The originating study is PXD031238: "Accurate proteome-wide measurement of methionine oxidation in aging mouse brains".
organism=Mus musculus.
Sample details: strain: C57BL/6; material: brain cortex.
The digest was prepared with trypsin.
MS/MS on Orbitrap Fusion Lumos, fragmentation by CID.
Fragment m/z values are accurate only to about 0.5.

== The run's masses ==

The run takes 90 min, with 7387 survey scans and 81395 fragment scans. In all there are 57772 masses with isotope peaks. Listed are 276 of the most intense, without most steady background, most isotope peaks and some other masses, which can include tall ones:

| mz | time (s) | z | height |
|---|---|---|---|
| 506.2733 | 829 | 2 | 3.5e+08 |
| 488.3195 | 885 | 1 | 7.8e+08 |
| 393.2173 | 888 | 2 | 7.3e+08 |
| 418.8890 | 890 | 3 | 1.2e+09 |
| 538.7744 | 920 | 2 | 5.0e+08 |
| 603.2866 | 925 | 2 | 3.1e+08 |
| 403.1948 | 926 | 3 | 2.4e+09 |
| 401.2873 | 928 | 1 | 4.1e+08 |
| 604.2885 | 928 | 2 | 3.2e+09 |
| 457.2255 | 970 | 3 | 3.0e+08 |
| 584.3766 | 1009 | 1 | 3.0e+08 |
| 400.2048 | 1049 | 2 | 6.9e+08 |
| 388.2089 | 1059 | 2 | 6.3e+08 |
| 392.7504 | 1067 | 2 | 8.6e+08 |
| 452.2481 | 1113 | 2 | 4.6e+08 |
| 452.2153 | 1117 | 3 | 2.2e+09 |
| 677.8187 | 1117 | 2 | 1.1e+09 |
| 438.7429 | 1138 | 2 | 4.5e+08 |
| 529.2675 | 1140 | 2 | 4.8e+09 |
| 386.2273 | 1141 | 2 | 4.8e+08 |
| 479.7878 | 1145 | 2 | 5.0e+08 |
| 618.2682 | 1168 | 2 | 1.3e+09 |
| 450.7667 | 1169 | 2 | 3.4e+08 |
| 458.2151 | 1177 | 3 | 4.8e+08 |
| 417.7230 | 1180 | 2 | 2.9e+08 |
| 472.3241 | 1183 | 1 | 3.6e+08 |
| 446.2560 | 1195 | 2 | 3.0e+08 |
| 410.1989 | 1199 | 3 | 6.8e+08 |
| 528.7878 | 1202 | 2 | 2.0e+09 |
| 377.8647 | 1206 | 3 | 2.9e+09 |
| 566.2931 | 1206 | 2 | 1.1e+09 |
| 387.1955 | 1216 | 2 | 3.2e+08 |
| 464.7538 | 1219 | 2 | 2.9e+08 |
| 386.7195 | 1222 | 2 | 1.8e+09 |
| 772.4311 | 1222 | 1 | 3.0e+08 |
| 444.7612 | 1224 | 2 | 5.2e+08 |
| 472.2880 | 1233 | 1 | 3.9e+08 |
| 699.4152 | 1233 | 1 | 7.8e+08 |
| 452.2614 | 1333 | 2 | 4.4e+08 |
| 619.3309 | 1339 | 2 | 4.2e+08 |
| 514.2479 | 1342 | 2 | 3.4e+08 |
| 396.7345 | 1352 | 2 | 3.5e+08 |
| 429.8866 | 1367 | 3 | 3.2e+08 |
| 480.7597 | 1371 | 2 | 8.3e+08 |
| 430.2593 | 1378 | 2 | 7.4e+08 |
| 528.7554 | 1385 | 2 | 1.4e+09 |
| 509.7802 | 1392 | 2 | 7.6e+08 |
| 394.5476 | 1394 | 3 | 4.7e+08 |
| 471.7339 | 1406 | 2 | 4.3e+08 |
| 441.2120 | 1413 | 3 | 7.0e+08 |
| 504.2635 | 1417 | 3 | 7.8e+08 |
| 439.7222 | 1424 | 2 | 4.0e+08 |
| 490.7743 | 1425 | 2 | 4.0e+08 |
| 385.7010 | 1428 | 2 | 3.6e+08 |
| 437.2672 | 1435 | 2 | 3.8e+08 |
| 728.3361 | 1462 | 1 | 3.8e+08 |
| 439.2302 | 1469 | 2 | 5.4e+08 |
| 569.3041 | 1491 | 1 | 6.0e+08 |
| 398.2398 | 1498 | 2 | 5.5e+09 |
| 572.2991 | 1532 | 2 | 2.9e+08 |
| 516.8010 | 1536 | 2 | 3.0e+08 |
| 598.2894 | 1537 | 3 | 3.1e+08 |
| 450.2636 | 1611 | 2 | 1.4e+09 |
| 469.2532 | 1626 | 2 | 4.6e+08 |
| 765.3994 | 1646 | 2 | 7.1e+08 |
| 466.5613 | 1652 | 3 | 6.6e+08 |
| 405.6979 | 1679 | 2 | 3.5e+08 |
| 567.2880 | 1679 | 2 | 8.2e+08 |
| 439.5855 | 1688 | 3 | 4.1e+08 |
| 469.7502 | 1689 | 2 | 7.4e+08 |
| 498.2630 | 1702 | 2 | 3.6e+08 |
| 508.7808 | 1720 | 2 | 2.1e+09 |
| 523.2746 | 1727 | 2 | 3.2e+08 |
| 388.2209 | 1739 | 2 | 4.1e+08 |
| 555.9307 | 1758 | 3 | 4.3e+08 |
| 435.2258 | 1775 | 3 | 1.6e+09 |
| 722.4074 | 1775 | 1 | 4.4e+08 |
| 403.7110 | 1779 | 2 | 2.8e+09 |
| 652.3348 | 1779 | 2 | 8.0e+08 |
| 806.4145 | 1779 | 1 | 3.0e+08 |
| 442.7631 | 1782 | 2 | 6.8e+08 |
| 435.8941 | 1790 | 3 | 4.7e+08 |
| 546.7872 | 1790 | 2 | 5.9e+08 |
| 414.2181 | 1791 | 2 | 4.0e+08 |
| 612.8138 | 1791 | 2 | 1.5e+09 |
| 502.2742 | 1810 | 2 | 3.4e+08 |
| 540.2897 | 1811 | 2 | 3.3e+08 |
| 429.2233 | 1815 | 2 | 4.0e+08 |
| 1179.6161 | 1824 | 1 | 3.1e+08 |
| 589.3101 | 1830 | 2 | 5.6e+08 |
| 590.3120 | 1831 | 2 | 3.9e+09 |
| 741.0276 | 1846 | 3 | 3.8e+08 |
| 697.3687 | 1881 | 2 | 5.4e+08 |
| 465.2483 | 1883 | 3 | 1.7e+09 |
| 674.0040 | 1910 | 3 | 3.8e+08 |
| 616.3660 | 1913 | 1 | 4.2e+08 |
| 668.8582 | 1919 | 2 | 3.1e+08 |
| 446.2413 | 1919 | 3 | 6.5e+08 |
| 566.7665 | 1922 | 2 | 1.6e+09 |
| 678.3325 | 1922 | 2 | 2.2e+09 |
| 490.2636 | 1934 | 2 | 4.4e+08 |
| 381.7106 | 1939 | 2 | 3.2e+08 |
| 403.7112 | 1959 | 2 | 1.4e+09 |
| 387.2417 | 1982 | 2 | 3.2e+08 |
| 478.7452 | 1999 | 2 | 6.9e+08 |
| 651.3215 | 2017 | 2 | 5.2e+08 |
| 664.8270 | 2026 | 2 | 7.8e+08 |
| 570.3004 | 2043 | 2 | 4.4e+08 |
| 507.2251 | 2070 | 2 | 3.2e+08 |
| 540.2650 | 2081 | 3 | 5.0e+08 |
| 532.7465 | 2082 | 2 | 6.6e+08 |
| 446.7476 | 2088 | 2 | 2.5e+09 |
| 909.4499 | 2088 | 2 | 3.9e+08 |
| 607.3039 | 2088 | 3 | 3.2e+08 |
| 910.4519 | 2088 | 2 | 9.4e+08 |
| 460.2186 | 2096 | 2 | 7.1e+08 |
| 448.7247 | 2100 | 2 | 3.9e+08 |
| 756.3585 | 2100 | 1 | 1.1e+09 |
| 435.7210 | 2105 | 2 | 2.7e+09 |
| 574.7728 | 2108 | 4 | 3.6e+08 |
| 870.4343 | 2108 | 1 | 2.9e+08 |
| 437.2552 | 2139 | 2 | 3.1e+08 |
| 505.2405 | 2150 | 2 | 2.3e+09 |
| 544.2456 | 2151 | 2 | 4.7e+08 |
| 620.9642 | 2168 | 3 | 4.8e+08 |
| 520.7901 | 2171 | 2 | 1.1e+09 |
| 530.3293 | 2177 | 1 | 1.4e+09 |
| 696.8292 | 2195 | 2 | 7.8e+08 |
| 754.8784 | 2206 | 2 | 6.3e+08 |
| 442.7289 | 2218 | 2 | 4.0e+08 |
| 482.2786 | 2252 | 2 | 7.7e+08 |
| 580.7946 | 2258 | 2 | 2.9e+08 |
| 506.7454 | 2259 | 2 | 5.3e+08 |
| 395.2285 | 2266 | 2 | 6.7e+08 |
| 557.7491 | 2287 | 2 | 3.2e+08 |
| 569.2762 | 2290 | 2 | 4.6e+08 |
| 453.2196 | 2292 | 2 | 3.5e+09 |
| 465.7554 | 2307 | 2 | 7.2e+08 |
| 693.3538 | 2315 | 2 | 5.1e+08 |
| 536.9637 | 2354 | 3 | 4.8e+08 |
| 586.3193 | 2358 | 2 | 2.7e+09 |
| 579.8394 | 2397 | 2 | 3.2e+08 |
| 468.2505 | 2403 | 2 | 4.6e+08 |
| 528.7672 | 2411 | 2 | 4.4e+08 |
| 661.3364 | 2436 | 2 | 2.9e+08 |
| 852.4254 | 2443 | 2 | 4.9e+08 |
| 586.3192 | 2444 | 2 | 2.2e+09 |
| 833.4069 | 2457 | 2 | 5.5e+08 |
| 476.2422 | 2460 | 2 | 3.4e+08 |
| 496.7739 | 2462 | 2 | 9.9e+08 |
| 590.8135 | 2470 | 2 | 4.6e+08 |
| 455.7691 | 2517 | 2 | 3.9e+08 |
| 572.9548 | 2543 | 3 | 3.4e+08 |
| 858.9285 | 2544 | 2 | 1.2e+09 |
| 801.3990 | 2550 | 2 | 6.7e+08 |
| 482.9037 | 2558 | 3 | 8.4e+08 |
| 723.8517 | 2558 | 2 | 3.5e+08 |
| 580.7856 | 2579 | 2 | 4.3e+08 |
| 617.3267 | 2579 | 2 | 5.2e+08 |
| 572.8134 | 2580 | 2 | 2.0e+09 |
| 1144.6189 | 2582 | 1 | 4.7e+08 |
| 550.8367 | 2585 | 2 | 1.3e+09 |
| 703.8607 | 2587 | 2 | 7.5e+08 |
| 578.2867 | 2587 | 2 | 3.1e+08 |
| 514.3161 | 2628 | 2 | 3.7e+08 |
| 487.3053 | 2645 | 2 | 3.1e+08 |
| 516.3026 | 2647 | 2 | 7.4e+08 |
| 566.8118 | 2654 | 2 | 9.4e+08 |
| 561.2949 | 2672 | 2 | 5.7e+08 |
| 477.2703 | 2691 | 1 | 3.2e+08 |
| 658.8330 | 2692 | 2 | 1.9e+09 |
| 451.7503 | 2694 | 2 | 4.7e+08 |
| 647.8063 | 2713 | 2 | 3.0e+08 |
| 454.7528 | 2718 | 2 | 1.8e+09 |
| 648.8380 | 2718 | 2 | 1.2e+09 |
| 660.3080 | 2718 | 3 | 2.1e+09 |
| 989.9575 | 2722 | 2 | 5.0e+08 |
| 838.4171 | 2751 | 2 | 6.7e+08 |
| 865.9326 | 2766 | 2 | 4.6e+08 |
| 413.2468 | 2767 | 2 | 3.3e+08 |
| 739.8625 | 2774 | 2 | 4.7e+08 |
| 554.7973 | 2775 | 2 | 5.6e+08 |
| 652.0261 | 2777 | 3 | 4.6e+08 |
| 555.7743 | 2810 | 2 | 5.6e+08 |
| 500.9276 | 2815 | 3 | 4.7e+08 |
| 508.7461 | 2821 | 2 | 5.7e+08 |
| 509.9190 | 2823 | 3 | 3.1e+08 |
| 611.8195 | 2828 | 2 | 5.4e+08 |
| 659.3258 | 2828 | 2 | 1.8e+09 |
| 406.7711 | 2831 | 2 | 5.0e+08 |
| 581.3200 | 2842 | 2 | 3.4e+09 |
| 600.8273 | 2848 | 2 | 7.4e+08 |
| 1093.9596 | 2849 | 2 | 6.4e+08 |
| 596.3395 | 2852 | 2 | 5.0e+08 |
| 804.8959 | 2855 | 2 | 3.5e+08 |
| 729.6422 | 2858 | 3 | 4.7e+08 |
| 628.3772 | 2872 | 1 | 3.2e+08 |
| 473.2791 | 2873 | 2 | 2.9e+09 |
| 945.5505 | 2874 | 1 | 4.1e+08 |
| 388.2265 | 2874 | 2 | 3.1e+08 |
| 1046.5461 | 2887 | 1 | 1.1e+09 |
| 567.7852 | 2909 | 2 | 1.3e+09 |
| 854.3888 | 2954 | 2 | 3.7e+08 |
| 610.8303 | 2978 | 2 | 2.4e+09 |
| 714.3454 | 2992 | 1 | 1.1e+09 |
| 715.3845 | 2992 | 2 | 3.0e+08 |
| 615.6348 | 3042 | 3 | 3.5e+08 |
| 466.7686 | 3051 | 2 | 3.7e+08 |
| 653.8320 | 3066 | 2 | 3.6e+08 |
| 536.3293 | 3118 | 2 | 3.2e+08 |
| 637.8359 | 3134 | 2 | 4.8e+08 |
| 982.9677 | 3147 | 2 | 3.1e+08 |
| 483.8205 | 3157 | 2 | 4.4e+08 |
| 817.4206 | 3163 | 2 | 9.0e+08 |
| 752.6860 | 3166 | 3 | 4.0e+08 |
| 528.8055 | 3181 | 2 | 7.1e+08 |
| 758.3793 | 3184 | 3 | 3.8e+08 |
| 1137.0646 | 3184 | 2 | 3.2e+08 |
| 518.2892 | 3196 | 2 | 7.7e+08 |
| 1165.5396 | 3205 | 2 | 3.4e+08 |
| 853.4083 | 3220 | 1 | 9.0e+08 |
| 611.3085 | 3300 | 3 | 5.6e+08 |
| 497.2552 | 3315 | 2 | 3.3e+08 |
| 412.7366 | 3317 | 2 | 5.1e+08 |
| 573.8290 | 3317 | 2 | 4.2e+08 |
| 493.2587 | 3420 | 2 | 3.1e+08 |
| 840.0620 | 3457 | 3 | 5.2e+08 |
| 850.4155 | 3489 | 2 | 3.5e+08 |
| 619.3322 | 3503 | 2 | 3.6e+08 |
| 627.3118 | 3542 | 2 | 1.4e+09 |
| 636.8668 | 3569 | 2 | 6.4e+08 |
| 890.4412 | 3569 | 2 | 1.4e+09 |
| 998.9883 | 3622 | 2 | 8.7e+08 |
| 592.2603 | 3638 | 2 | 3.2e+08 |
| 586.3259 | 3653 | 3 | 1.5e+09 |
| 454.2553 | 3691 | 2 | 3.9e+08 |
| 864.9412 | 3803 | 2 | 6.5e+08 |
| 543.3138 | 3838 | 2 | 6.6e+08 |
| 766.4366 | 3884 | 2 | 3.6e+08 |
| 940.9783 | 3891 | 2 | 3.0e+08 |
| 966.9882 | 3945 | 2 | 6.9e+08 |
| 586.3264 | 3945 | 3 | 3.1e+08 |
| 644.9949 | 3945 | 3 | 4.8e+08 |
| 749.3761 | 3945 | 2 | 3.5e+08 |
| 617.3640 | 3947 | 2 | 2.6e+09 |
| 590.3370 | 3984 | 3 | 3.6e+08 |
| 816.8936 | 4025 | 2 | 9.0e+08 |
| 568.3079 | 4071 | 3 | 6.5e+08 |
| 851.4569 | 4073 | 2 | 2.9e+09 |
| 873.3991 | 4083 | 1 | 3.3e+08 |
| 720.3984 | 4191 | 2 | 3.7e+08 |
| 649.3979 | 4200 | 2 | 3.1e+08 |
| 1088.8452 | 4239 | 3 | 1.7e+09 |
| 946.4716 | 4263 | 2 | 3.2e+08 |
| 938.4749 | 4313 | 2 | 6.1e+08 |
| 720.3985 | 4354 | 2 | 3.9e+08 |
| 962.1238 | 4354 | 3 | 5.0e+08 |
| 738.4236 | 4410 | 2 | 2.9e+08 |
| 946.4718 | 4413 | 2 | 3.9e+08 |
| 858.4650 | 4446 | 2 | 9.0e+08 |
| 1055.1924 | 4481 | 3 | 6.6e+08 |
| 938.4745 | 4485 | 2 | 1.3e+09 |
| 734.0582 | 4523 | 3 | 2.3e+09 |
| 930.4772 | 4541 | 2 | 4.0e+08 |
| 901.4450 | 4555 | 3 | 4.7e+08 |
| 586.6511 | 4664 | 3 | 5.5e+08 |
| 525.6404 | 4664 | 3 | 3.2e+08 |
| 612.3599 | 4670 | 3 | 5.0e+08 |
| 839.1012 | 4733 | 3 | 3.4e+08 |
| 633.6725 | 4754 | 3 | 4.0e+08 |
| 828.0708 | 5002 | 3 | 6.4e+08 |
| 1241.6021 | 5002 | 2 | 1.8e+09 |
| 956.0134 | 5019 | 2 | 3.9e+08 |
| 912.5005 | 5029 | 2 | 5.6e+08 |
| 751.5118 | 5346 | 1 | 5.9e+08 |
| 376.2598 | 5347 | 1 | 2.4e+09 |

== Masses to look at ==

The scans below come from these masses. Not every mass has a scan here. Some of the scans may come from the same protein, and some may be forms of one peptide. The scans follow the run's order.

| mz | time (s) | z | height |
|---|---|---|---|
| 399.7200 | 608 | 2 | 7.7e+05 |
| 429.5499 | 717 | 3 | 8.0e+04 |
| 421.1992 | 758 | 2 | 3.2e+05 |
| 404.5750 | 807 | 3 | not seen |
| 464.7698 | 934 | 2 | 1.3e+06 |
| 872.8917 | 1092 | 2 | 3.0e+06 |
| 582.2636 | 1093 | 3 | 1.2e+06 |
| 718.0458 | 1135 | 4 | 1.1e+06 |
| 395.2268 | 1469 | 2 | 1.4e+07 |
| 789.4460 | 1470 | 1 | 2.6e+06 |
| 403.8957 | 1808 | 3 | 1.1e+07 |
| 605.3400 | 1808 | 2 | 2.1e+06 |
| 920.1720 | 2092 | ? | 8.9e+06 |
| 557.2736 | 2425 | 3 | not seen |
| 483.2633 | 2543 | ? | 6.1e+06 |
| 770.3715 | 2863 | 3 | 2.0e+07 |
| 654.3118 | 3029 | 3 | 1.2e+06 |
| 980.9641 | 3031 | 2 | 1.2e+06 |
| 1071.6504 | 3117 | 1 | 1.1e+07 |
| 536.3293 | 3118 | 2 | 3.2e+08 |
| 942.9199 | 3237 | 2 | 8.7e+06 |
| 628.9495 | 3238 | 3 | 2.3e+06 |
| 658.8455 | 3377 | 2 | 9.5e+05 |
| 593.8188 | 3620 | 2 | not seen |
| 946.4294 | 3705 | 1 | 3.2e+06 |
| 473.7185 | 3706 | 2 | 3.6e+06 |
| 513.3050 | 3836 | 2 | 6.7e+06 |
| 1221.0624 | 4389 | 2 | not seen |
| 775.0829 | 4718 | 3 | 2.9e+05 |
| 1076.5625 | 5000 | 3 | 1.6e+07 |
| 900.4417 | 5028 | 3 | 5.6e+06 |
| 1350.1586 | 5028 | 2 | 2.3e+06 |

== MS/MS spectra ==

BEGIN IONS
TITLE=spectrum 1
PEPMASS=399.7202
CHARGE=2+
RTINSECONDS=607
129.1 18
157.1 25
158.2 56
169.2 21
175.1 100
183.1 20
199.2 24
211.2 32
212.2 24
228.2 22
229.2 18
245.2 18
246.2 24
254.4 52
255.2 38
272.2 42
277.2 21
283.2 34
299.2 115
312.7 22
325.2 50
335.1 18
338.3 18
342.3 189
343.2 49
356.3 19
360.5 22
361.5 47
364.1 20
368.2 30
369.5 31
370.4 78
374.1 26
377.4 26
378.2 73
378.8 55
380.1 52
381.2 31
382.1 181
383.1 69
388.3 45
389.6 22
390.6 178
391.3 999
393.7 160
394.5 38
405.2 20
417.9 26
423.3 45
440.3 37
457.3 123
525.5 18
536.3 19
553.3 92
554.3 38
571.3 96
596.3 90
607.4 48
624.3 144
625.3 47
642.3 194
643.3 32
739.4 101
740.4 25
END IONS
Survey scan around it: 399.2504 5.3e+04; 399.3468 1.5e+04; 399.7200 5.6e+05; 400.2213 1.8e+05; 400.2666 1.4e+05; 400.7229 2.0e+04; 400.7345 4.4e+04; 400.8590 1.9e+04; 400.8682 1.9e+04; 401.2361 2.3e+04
Hits:
1. RANPNAR - 0.99
Protein: Ankyrin-2 (Ank2, Q8C8R3)
Explained peaks: a1+ (129.1), y1-H2O+ (157.1), y1-NH3+ (158.2), y1+ (175.1), b2-NH3+ (211.2), y2+ (246.2), b3-NH3+ (325.2), b3+ (342.3), p-H2O++ (390.6), y4-NH3+ (440.3), y4+ (457.3), b5-NH3+ (536.3), b5+ (553.3), y5+ (571.3), a6+ (596.3), b6-NH3+ (607.4), b6+ (624.3), y6+ (642.3), y6+ isotope (643.3)

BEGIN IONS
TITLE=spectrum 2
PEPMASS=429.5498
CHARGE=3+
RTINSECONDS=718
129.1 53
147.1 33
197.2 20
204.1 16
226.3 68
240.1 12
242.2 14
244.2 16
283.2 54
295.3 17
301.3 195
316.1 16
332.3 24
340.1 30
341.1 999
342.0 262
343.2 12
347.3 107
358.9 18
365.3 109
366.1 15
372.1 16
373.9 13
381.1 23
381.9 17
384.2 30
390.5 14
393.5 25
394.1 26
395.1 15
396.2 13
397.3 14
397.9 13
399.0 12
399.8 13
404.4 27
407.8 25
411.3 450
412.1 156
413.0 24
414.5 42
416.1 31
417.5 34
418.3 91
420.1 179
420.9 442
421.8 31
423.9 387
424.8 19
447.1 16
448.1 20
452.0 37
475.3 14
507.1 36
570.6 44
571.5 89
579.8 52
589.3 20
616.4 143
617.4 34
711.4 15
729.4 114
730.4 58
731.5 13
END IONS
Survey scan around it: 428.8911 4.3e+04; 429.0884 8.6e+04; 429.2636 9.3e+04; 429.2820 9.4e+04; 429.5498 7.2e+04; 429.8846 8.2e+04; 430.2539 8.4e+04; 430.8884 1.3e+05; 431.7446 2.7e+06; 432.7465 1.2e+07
Hits: unknown

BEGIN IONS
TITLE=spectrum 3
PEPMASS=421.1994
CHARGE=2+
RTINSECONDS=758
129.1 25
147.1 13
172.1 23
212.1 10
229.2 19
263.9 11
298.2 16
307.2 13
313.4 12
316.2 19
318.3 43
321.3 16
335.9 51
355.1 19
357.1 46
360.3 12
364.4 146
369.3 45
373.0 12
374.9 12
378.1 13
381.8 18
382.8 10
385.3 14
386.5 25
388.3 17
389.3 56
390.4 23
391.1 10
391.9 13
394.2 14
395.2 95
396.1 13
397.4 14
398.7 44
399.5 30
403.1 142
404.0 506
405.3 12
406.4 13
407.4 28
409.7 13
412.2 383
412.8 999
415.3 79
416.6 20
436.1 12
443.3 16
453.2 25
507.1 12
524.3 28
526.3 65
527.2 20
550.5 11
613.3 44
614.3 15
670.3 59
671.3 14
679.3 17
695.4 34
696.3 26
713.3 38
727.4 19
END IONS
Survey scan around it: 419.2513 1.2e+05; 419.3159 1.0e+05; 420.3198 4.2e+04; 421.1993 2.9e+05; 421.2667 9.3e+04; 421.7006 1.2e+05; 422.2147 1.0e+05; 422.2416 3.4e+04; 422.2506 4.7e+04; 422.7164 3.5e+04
Hits:
1. NGGSHAGNK - 0.99
Protein: Alpha-enolase (Eno1, P17182) (or a close relative)
Explained peaks: y1-H2O+ (129.1), b2+ (172.1), y3+ (318.3), y7++ (335.9), y8++ (364.4), y4+ (389.3), p-H2O++ (412.2), b5+ (453.2), b6+ (524.3), y5+ (526.3), y5+ isotope (527.2), y6+ (613.3), y6+ isotope (614.3), y7+ (670.3), y7+ isotope (671.3), b8+ (695.4)

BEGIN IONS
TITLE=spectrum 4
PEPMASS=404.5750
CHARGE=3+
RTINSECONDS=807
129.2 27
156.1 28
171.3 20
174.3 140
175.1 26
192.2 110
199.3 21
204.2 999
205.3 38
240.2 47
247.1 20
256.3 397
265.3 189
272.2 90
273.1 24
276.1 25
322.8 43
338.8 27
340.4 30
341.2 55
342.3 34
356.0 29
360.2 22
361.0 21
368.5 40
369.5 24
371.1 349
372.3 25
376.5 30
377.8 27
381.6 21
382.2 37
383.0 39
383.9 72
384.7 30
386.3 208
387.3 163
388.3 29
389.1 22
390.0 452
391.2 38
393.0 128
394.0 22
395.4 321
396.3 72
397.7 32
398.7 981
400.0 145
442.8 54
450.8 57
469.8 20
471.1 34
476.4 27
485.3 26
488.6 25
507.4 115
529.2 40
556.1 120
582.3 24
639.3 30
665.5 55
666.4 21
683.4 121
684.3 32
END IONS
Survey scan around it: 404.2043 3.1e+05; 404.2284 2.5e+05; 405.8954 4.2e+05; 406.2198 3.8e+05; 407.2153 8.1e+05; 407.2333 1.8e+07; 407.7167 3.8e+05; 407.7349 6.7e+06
Hits:
1. TPLKKDEKPR - 0.99
Protein: Microtubule-associated protein 1B (Map1b, P14873)
Explained peaks: y4++ (265.3), y2+ (272.2), y9+++ (371.1), p-H2O+++ (398.7), y3+ (400.0), y8++ (507.4), y4+ (529.2), y9++ (556.1), b6+ (683.4), b6+ isotope (684.3)

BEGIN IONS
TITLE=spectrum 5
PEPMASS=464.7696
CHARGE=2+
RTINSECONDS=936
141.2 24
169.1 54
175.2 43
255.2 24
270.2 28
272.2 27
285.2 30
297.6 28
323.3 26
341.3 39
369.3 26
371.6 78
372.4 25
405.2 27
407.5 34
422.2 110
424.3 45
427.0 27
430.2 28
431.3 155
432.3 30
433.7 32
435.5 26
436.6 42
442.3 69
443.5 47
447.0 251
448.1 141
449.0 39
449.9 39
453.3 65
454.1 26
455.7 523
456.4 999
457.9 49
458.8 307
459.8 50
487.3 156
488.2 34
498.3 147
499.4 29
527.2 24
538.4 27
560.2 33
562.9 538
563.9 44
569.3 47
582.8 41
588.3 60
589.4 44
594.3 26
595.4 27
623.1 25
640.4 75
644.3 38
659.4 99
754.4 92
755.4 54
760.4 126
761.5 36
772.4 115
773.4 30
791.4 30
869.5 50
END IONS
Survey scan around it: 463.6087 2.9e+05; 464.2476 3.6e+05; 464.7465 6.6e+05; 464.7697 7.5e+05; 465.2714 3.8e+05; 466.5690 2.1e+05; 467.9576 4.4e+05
Hits:
1. RIVEAANR - 0.99
Protein: NADH dehydrogenase [ubiquinone] 1 alpha subcomplex assembly factor 2 (Ndufaf2, Q59J78)
Explained peaks: y1+ (175.2), b2+ (270.2), a3+ (341.3), b3+ (369.3), y4+ (431.3), y4+ isotope (432.3), p-H2O++ (455.7), b4+ (498.3), b4+ isotope (499.4), b5+ (569.3), b6+ (640.4), y6+ (659.4), b7+ (754.4), y7+ (772.4), y7+ isotope (773.4)

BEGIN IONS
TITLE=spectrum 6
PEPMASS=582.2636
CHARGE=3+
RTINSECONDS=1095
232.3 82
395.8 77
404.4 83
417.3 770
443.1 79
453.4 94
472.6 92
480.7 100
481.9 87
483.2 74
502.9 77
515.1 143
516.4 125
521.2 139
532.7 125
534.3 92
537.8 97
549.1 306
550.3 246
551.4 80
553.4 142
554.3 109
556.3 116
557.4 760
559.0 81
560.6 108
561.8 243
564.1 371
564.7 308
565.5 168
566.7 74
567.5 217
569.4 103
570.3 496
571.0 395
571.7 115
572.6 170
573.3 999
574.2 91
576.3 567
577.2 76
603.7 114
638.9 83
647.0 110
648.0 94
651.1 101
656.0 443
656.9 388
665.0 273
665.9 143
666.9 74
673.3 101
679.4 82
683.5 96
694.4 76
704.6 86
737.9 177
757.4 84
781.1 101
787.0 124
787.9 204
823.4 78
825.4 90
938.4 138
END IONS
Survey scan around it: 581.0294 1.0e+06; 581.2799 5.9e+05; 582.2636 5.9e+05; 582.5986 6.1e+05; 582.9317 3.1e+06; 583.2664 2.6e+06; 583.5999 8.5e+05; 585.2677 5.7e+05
Hits:
1. ATSSSSSSSGVGM[+15.9949]SVGQGR - 0.99
Protein: Lamin-B2 (Lmnb2, P21619)
Explained peaks: y2+ or a3+ (232.3), y8++ (404.4), y4+ (417.3), y5+ (516.4), b6+ (521.2), y12++ (569.4), b13++ (571.7), p-H2O+++ (576.3), b15-H2O++ or y14++ (656.0), b15++ (665.0), b17++ (757.4), y17++ (787.0), b11+ (938.4)

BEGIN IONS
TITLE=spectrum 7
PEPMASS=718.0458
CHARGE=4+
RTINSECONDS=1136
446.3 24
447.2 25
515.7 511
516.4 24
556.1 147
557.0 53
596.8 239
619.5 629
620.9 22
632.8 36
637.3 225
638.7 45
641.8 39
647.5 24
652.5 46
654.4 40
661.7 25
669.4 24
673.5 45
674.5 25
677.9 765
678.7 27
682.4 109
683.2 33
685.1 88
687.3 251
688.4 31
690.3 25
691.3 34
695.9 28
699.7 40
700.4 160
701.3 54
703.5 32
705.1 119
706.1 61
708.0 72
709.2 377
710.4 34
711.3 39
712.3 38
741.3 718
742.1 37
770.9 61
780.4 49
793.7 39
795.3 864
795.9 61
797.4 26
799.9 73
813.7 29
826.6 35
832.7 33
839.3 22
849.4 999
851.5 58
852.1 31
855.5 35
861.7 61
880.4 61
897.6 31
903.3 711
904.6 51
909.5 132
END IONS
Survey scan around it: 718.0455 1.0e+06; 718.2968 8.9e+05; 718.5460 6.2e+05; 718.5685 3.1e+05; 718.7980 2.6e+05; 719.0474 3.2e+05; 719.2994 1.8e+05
Hits: unassigned

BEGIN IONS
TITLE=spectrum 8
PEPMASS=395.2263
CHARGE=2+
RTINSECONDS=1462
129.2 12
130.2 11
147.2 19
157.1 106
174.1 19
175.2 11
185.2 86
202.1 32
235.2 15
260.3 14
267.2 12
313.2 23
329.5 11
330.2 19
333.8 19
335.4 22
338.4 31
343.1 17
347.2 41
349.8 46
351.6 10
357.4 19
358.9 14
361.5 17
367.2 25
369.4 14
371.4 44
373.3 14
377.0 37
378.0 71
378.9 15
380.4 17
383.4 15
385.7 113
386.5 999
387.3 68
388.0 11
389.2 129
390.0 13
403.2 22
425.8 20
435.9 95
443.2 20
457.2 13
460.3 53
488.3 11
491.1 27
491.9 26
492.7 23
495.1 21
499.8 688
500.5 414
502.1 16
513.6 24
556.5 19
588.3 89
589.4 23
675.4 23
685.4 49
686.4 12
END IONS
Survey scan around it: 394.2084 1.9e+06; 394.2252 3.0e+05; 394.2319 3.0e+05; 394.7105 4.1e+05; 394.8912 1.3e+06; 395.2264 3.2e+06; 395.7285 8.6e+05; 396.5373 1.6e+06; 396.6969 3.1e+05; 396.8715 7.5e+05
Hits:
1. NSQLSLK - 0.99
Protein: WAS/WASL-interacting protein family member 3 (Wipf3, P0C7L0) (or a close relative)
Explained peaks: b2-NH3+ (185.2), b2+ (202.1), b3-NH3+ (313.2), y6++ (338.4), y3+ (347.2), p-H2O++ (386.5), y4+ (460.3), y5+ (588.3), y5+ isotope (589.4), y6+ (675.4)

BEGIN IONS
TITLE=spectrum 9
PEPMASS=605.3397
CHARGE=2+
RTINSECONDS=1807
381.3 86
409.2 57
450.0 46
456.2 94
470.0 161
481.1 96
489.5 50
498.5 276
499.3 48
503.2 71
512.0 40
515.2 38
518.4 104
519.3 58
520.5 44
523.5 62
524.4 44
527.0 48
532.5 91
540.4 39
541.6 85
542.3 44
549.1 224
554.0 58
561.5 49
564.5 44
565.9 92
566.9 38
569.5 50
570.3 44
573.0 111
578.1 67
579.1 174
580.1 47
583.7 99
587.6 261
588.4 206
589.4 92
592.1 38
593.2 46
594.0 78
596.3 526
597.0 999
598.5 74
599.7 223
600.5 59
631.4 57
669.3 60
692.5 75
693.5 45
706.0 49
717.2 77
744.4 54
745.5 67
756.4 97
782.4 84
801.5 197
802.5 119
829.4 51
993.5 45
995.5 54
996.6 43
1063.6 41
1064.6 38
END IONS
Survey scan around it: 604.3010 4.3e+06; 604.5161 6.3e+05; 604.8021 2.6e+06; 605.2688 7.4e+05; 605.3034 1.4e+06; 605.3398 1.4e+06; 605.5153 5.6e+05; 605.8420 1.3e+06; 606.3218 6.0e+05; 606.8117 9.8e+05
Hits:
1. LTGHGLIHSFK - 0.99
Protein: DmX-like protein 2 (Dmxl2, Q8BPN8)
Explained peaks: y3+ (381.3), b4+ (409.2), y8++ (470.0), y9++ (498.5), y4+ (518.4), b10++ (532.5), y10++ (549.1), b6-H2O+ (561.5), b6+ (579.1), b6+ isotope (580.1), p-H2O++ (596.3), y5+ (631.4), b7+ (692.5), b7+ isotope (693.5), y6+ (744.4), y7+ (801.5), y7+ isotope (802.5), b8+ (829.4), y9+ (995.5), y9+ isotope (996.6), b10+ (1063.6)

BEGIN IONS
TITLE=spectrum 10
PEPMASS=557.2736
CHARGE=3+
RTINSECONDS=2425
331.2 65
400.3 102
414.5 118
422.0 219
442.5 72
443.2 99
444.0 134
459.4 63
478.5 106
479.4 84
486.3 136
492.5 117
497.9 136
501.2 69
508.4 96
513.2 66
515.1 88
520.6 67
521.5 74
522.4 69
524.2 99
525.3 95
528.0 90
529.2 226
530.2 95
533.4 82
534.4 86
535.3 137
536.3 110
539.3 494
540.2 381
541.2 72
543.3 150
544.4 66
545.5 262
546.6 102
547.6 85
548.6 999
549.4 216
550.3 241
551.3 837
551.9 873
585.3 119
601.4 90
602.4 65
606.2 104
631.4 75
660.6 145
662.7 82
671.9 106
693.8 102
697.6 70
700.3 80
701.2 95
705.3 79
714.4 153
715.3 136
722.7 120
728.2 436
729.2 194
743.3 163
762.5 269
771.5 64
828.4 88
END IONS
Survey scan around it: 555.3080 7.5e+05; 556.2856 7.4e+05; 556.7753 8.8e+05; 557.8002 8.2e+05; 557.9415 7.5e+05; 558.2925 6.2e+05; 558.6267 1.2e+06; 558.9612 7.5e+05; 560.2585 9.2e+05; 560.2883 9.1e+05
Hits:
1. IPFAGKVEVC[+57.0215]C[+57.0215]FDK - 0.95
Protein: Endoplasmic reticulum transmembrane helix translocase (Atp13a1, Q9EPE9)
Explained peaks: b8++ (422.0), b5+ (486.3), b11++ (631.4), b13++ (762.5), y6+ (828.4)

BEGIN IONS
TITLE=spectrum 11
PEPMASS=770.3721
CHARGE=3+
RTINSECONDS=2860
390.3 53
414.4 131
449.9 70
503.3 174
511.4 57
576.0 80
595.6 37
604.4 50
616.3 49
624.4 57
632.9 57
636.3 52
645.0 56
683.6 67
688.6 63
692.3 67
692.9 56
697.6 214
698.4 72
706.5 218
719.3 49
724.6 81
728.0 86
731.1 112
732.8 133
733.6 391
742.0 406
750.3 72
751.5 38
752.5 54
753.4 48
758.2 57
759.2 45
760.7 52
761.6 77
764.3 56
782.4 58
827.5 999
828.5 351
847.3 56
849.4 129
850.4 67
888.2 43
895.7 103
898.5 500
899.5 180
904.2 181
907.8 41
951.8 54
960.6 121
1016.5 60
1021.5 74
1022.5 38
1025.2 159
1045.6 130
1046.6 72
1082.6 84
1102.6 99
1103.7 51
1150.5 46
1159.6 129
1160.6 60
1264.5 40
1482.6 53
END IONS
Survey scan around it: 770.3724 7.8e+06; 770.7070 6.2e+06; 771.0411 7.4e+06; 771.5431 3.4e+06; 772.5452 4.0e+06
Hits:
1. YGKDATNVGDEGGFAPNILENK - 0.99
Protein: Alpha-enolase (Eno1, P17182)
Explained peaks: y3+ (390.3), y7++ (414.4), y8++ (449.9), y4+ (503.3), b10++ (511.4), b11++ (576.0), b12++ (604.4), y5+ (616.3), b13++ (632.9), b6+ (636.3), y12++ (645.0), b14-H2O++ (697.6), b14++ (706.5), y14++ (731.1), b15-H2O++ (732.8), b15++ (742.0), b7+ (750.3), b7+ isotope (751.5), y7+ (827.5), y7+ isotope (828.5), b17++ (847.3), b8+ (849.4), b8+ isotope (850.4), y8+ (898.5), y8+ isotope (899.5), b18++ (904.2), b19++ (960.6), b10+ (1021.5), b10+ isotope (1022.5), b20++ (1025.2), y9+ (1045.6), y9+ isotope (1046.6), y10+ (1102.6), y10+ isotope (1103.7), b11+ (1150.5), y11+ (1159.6), y11+ isotope (1160.6), b13+ (1264.5), b15+ (1482.6)

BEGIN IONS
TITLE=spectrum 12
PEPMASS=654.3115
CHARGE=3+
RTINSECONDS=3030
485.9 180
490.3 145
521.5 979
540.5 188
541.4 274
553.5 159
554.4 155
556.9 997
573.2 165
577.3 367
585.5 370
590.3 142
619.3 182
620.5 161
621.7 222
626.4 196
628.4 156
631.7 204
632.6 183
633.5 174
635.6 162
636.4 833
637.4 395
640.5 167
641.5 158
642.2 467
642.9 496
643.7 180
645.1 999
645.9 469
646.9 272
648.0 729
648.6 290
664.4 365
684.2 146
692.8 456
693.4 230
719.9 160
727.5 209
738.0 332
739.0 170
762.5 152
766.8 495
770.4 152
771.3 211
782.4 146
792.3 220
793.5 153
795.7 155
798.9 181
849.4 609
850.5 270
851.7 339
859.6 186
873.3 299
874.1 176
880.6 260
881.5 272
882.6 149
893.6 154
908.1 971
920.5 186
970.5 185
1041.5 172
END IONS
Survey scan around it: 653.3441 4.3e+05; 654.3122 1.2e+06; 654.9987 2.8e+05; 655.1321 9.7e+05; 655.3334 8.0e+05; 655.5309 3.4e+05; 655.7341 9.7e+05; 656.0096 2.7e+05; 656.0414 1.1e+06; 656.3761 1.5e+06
Hits:
1. TPGSWLQAEAAGQSSDDIK - 0.99
Protein: WAS/WASL-interacting protein family member 3 (Wipf3, P0C7L0)
Explained peaks: b9++ (485.9), y4+ (490.3), b10++ (521.5), b11++ (556.9), y5+ (577.3), b12++ (585.5), b6+ (642.2), y6+ (664.4), b14++ (692.8), b7+ (770.4), y7+ (792.3), y8+ (849.4), y8+ isotope (850.5), b17++ (851.7), b18++ (908.1), y9+ (920.5), b9+ (970.5), b10+ (1041.5)

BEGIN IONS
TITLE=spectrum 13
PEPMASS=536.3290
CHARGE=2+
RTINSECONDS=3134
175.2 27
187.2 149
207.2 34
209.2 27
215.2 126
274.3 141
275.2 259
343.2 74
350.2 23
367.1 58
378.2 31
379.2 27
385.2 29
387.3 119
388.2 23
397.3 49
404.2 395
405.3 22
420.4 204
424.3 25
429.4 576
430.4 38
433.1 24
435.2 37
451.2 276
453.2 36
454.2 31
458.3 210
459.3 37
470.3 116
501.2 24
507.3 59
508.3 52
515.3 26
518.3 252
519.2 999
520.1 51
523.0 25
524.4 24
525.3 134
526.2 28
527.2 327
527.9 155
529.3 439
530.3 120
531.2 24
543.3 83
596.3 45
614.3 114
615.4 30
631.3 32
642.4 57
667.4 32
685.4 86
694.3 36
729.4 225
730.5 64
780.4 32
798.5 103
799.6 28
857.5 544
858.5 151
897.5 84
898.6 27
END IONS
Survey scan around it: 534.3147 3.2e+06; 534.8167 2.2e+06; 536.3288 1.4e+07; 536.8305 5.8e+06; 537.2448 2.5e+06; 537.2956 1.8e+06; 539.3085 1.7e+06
Hits:
1. STVVVQALVR - 0.90
Protein: Abnormal spindle-like microcephaly-associated protein homolog (Aspm, Q8CJ27)
Explained peaks: y1+ (175.2), y2+ (274.3), y3+ or b4+ (387.3), y4+ (458.3), y4+ isotope (459.3), p-H2O++ (527.2), b6-H2O+ (596.3), b6+ (614.3), b6+ isotope (615.4), b7-H2O+ (667.4), b7+ or y6+ (685.4), b8-H2O+ (780.4), b8+ (798.5), b8+ isotope (799.6), b9+ (897.5), b9+ isotope (898.6)

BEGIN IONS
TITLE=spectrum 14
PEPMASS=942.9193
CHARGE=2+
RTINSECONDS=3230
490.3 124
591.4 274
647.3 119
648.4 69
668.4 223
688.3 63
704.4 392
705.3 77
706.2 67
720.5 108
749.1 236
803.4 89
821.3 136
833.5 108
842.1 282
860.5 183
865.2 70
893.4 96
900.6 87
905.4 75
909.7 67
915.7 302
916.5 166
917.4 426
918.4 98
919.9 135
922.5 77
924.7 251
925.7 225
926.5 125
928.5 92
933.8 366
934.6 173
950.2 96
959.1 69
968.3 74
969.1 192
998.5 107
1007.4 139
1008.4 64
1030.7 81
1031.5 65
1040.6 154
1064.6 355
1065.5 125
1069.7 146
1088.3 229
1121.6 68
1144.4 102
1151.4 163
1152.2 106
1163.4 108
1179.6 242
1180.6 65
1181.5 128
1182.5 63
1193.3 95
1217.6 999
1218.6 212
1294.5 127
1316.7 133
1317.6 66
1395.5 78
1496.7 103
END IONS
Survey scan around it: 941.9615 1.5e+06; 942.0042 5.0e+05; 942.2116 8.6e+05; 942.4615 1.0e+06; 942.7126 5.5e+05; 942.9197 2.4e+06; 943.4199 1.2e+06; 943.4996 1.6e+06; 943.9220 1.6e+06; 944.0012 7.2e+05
Hits:
1. SDGEGPYDFGGVLTNSNR - 0.99
Protein: Protein SCAI (Scai, Q8C8N2)
Explained peaks: y4+ (490.3), y5+ (591.4), b7-H2O+ (688.3), y6+ (704.4), y6+ isotope (705.3), y13++ (720.5), y14++ (749.1), y7+ or b8-H2O+ (803.4), b8+ (821.3), y16++ (842.1), y8+ (860.5), y9+ (917.4), y9+ isotope (918.4), p-H2O++ (933.8), b9+ (968.3), b10-H2O+ (1007.4), b10-H2O+ isotope (1008.4), y10+ (1064.6), y10+ isotope (1065.5), b12-H2O+ (1163.4), y11+ (1179.6), y11+ isotope (1180.6), b12+ (1181.5), b12+ isotope (1182.5), b13+ (1294.5), y14+ (1496.7)

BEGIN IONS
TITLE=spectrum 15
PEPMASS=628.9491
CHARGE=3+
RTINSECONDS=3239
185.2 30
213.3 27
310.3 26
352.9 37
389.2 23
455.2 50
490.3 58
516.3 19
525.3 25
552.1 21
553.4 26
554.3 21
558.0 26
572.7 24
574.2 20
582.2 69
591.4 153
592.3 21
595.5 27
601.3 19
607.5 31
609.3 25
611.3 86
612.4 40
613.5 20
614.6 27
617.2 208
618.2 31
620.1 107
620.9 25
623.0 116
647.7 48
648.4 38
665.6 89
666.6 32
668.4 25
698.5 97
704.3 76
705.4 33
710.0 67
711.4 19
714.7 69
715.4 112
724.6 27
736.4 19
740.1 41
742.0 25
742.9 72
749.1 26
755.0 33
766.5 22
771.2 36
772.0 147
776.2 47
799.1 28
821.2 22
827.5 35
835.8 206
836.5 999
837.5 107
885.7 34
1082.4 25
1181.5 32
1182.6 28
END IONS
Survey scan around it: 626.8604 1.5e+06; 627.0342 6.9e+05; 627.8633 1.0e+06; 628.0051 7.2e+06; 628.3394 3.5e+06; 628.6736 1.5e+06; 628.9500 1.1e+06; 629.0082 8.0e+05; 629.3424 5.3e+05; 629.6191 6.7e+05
The same neutral mass as scan 14, at another charge and at about the same time. Recurring here: scan 14's b8+, b12+, y4+, y6+ and y14++.
Hits:
1. SDGEGPYDFGGVLTNSNR - 0.90
Protein: Protein SCAI (Scai, Q8C8N2)
Explained peaks: b4+ (389.2), y4+ (490.3), y5+ or b12++ (591.4), p-H2O+++ (623.0), b14++ (698.5), y6+ (704.3), y6+ isotope (705.4), y14++ (749.1), b16++ (799.1), b8+ (821.2), b11+ (1082.4), b12+ (1181.5), b12+ isotope (1182.6)

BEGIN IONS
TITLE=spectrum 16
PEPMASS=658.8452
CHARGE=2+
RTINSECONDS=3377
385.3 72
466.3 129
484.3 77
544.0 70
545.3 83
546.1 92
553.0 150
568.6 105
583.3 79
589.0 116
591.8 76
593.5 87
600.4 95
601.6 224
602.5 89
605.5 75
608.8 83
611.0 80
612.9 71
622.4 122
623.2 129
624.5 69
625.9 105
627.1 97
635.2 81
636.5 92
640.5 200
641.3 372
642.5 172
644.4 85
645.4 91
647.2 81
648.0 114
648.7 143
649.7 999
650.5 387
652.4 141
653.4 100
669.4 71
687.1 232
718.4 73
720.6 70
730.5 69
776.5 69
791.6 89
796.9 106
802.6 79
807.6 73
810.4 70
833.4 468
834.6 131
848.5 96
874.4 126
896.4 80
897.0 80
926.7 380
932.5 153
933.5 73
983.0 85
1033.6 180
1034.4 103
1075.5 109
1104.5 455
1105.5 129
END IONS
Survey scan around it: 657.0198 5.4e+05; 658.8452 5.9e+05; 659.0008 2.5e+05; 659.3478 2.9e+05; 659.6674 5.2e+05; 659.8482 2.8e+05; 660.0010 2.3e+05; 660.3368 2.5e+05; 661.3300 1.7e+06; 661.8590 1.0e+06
Hits:
1. VIATVDEDWLR - 0.99
Protein: AP-4 complex accessory subunit RUSC1 (Rusc1, Q8BG26)
Explained peaks: b4+ (385.3), b5-H2O+ (466.3), b5+ (484.3), y9-H2O++ (544.0), y9++ (553.0), p-H2O++ (649.7), y5+ (718.4), y6+ (833.4), y6+ isotope (834.6), y7+ (932.5), y7+ isotope (933.5), y8+ (1033.6), y8+ isotope (1034.4), y9+ (1104.5), y9+ isotope (1105.5)

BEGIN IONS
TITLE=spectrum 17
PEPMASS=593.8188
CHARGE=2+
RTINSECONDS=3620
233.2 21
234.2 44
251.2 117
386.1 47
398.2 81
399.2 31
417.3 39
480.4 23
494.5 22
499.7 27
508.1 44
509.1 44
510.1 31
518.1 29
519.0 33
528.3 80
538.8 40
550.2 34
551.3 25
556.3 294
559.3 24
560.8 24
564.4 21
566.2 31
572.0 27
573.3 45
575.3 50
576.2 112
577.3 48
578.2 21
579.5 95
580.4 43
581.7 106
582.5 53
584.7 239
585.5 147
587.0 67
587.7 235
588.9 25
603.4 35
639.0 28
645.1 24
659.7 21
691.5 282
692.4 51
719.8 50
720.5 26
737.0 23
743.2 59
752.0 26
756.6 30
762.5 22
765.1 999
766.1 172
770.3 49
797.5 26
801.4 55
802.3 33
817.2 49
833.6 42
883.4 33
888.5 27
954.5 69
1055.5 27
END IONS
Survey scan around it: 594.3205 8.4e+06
Hits:
1. NLASPEGTLATL - 0.90
Protein: DmX-like protein 2 (Dmxl2, Q8BPN8)
Explained peaks: y2+ (233.2), b4+ (386.1), y4+ (417.3), y6+ (575.3), p-H2O++ (584.7), b8+ (770.3), y8+ (801.4), y8+ isotope (802.3), b9+ (883.4), y9+ (888.5), b10+ (954.5), b11+ (1055.5)

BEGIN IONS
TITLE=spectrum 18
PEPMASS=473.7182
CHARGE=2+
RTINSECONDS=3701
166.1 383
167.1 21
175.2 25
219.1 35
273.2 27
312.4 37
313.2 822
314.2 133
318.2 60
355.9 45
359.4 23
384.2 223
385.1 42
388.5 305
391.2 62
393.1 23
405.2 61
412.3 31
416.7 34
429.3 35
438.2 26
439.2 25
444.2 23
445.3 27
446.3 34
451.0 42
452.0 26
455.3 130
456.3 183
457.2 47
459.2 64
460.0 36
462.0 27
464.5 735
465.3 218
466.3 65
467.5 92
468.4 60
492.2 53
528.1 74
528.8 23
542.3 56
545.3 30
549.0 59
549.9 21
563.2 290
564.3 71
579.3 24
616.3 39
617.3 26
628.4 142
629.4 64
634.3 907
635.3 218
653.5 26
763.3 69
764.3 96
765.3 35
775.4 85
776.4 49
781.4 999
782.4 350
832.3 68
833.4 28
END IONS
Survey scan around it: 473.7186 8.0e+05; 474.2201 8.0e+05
Hits:
1. FEQSAAFF - 0.99
Protein: DmX-like protein 2 (Dmxl2, Q8BPN8)
Explained peaks: y1+ (166.1), y2+ (313.2), y3+ (384.2), y3+ isotope (385.1), b3+ (405.2), y4+ (455.3), p-H2O++ (464.5), b4+ (492.2), y5+ (542.3), b5-H2O+ (545.3), b5+ (563.2), b5+ isotope (564.3), b6-H2O+ (616.3), b6+ (634.3), b6+ isotope (635.3), b7-H2O+ (763.3), b7-NH3+ (764.3), b7-NH3+ isotope (765.3), b7+ (781.4), b7+ isotope (782.4)

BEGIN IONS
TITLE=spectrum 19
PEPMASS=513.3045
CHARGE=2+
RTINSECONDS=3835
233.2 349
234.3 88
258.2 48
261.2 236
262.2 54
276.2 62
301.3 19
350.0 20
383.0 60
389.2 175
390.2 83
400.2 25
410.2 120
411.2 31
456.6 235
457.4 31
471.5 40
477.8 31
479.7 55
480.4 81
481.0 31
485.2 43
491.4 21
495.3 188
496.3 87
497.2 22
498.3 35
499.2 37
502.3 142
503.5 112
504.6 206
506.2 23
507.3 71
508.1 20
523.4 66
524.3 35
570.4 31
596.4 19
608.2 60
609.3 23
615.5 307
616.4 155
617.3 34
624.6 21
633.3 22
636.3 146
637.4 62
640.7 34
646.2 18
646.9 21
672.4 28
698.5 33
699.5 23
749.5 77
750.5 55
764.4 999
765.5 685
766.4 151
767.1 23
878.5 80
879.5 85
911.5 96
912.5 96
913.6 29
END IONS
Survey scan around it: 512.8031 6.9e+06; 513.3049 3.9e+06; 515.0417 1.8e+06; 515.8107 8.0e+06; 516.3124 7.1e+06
Hits:
1. FLKIDYVK - 0.99
Protein: BPI fold-containing family C protein (Bpifc, Q8C186)
Explained peaks: a2+ (233.2), b2+ (261.2), b3+ (389.2), b4+ (502.3), p-H2O++ (504.6), y4-H2O+ (506.2), y4-NH3+ (507.3), y4-NH3+ isotope (508.1), y7+ (878.5), b7+ (879.5)

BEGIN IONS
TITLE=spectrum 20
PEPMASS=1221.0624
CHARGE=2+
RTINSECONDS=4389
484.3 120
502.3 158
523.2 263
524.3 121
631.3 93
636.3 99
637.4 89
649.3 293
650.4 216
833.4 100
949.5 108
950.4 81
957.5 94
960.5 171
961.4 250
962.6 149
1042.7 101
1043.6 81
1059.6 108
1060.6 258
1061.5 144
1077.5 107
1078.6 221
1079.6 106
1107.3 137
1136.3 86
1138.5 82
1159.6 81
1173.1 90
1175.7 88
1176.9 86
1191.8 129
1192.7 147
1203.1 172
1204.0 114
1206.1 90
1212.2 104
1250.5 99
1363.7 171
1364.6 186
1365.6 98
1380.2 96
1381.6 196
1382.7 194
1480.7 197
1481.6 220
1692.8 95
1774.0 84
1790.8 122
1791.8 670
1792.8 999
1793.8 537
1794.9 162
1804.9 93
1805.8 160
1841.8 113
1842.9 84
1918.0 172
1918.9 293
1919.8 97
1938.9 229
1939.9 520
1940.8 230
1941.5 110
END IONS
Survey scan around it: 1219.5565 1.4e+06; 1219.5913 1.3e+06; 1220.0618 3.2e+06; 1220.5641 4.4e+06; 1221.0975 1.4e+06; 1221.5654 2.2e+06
Hits:
1. DVSSLFPDVVNC[+57.0215]M[+15.9949]QTDN[+0.9840]LELK - 0.65
Protein: AP-2 complex subunit beta (Ap2b1, Q9DBG3), if the peptide is right
Explained peaks: b5-H2O+ or y4-H2O+ (484.3), y4+ or b5+ (502.3), b6-H2O+ (631.3), b6+ (649.3), y7+ (833.4), b9+ (960.5), y8+ (961.4), y8+ isotope (962.6), b10+ (1059.6), p-H2O++ (1212.2), y11-H2O+ (1364.6), b13+ (1480.7), y12+ (1481.6), b15-NH3+ (1692.8), y15+ (1792.8), y15+ isotope (1793.8), y16+ (1939.9), y16+ isotope (1940.8)

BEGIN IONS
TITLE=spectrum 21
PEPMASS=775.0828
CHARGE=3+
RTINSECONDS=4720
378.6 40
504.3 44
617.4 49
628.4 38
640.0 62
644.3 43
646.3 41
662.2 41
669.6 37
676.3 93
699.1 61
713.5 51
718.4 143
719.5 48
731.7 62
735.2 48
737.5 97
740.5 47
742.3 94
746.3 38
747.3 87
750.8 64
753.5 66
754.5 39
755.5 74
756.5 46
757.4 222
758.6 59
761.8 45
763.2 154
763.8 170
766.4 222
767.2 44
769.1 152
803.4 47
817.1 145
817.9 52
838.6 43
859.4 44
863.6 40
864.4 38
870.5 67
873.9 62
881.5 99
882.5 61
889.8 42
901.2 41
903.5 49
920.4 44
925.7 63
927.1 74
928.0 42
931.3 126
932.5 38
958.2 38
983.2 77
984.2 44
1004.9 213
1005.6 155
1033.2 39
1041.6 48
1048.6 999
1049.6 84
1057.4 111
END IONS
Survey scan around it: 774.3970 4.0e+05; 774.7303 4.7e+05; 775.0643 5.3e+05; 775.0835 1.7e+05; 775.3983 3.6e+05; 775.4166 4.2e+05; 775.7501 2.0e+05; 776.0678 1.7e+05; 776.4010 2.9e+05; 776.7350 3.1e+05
Hits:
1. LPFLLKPNEENFYTLVTER - 0.99
Protein: Protocadherin beta-14 (Pcdhb14, Q6PB90)
Explained peaks: y4+ (504.3), y5+ (617.4), y6+ (718.4), y6+ isotope (719.5), y18+++ (737.5), p-H2O+++ (769.1), y14++ (870.5), y7+ (881.5), y7+ isotope (882.5), y15++ (927.1), y17++ (1057.4)

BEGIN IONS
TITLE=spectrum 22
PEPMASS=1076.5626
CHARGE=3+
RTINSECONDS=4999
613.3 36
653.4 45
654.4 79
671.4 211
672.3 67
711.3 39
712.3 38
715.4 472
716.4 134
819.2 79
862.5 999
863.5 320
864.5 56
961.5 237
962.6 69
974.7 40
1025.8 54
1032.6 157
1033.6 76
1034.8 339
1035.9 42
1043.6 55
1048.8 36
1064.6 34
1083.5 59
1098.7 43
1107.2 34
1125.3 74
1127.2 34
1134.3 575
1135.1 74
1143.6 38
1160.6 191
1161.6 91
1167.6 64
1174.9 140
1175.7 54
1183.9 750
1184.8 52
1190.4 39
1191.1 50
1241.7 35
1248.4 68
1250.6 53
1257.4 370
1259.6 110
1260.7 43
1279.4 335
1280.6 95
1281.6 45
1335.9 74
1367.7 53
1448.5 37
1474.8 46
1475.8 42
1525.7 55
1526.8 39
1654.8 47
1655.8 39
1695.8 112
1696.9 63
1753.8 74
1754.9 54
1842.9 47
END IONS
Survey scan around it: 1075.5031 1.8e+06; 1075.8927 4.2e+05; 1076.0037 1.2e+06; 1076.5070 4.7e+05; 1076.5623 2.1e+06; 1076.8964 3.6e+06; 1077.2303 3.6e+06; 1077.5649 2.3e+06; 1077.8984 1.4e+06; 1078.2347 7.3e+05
Hits:
1. QDSNLIGPEGGVLSSTVVSQVQAVFPEGALTK - 0.90
Protein: Ankyrin-2 (Ank2, Q8C8R3)
Explained peaks: b6-H2O+ (653.4), b6-NH3+ (654.4), b6+ (671.4), b6+ isotope (672.3), b7-NH3+ (711.3), y7+ (715.4), y7+ isotope (716.4), y8+ (862.5), y8+ isotope (863.5), y9+ (961.5), y9+ isotope (962.6), y19++ (974.7), y10+ (1032.6), y10+ isotope (1033.6), b21++ (1034.8), b22++ (1098.7), b23++ (1134.3), y11-NH3+ (1143.6), y11+ (1160.6), y11+ isotope (1161.6), b12+ (1167.6), b24-H2O++ (1174.9), b24++ (1183.9), y25++ (1250.6), b25++ (1257.4), y12+ (1259.6), y12+ isotope (1260.7), y26++ (1279.4), y27++ (1335.9), b14+ (1367.7), y14+ (1474.8), y14+ isotope (1475.8), b17+ (1654.8), b17+ isotope (1655.8), b18+ (1753.8), b18+ isotope (1754.9)

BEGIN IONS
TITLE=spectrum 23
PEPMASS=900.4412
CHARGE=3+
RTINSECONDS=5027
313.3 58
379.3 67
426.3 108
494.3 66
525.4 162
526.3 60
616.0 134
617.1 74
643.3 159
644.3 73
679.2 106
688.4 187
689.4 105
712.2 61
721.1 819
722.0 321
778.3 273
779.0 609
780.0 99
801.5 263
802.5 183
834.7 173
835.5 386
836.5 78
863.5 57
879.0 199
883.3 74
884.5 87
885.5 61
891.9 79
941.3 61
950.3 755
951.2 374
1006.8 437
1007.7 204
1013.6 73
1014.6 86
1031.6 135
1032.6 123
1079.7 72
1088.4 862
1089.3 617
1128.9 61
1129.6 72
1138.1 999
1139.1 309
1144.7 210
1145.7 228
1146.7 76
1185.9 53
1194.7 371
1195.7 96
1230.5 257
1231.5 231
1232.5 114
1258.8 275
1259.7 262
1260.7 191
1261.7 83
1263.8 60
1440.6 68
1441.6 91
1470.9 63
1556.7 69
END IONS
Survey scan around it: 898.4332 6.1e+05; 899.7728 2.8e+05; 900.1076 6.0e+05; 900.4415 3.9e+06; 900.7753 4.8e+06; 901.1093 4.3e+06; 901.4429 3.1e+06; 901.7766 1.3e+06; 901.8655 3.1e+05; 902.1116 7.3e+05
Hits:
1. ALGAIVYITEIDPICALQACM[+15.9949]DGFR - 0.90
Protein: S-adenosylhomocysteine hydrolase-like protein 1 (Ahcyl1, Q80SW1)
Explained peaks: b4+ (313.3), y3+ (379.3), b5+ (426.3), y4+ (494.3), b6+ (525.4), b6+ isotope (526.3), y11++ (616.0), b13++ (679.2), b7+ (688.4), b7+ isotope (689.4), y13++ (721.1), y14++ (778.3), b8+ (801.5), y15++ (834.7), b17++ (879.0), b9-H2O+ (884.5), b9-H2O+ isotope (885.5), y17++ (950.3), y18++ (1006.8), b10-H2O+ (1013.6), b10-NH3+ (1014.6), b10+ (1031.6), y19++ (1088.4), b11+ (1144.7), y11+ (1230.5), y11+ isotope (1231.5), y13+ (1440.6)

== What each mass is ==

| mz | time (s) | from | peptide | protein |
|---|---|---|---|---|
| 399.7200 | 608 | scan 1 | RANPNAR | Ank2 |
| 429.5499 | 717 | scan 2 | unassigned | - |
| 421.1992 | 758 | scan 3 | NGGSHAGNK | Eno1 (or a close relative) |
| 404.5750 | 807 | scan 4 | TPLKKDEKPR | Map1b |
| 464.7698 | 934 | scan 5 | RIVEAANR | Ndufaf2 |
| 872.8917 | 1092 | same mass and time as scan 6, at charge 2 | ATSSSSSSSGVGM[+15.9949]SVGQGR | Lmnb2 |
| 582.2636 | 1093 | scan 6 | ATSSSSSSSGVGM[+15.9949]SVGQGR | Lmnb2 |
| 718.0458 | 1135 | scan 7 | unassigned | - |
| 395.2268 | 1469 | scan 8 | NSQLSLK | Wipf3 (or a close relative) |
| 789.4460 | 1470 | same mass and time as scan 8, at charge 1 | NSQLSLK | Wipf3 (or a close relative) |
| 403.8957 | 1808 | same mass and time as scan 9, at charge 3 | LTGHGLIHSFK | Dmxl2 |
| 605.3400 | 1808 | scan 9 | LTGHGLIHSFK | Dmxl2 |
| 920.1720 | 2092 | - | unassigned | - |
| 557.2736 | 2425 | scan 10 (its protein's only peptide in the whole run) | IPFAGKVEVC[+57.0215]C[+57.0215]FDK | Atp13a1 (rests on one peptide) |
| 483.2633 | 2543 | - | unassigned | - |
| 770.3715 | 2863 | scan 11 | YGKDATNVGDEGGFAPNILENK | Eno1 |
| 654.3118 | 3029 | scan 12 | TPGSWLQAEAAGQSSDDIK | Wipf3 |
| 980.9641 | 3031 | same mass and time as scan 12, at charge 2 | TPGSWLQAEAAGQSSDDIK | Wipf3 |
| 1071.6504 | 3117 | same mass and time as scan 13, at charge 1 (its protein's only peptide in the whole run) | STVVVQALVR | Aspm (rests on one peptide) |
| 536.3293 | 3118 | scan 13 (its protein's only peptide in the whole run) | STVVVQALVR | Aspm (rests on one peptide) |
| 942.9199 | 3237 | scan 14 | SDGEGPYDFGGVLTNSNR | Scai |
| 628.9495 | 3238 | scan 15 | SDGEGPYDFGGVLTNSNR | Scai |
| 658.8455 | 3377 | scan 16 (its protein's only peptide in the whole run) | VIATVDEDWLR | Rusc1 (rests on one peptide) |
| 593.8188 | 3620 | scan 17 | NLASPEGTLATL | Dmxl2 |
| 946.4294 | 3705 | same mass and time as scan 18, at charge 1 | FEQSAAFF | Dmxl2 |
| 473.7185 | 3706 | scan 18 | FEQSAAFF | Dmxl2 |
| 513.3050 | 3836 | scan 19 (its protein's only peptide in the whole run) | FLKIDYVK | Bpifc (rests on one peptide) |
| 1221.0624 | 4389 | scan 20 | DVSSLFPDVVNC[+57.0215]M[+15.9949]QTDN[+0.9840]LELK (uncertain) | Ap2b1, if the peptide is right |
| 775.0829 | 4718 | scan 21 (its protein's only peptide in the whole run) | LPFLLKPNEENFYTLVTER | Pcdhb14 (rests on one peptide) |
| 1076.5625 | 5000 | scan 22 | QDSNLIGPEGGVLSSTVVSQVQAVFPEGALTK | Ank2 |
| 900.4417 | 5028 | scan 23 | ALGAIVYITEIDPICALQACM[+15.9949]DGFR | Ahcyl1 |
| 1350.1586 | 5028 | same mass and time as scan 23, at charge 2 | ALGAIVYITEIDPICALQACM[+15.9949]DGFR | Ahcyl1 |

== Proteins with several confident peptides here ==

- Scans 1 and 22: 2 peptides of Ankyrin-2 (Ank2, Q8C8R3). These scans cover residues 388-394 and 1126-1157 of its 3898 residues.
- Scans 3 and 11: 2 peptides of Alpha-enolase (Eno1, P17182). These scans cover residues 154-162 and 200-221 of its 434 residues. 1 of the peptides could also come from a close relative.
- Scans 8 and 12: 2 peptides of WAS/WASL-interacting protein family member 3 (Wipf3, P0C7L0). These scans cover residues 453-471 and 474-480 of its 485 residues. 1 of the peptides could also come from a close relative.
- Scans 9, 17 and 18: 3 peptides of DmX-like protein 2 (Dmxl2, Q8BPN8). These scans cover residues 1720-1727, 1853-1864 and 2967-2977 of its 3032 residues.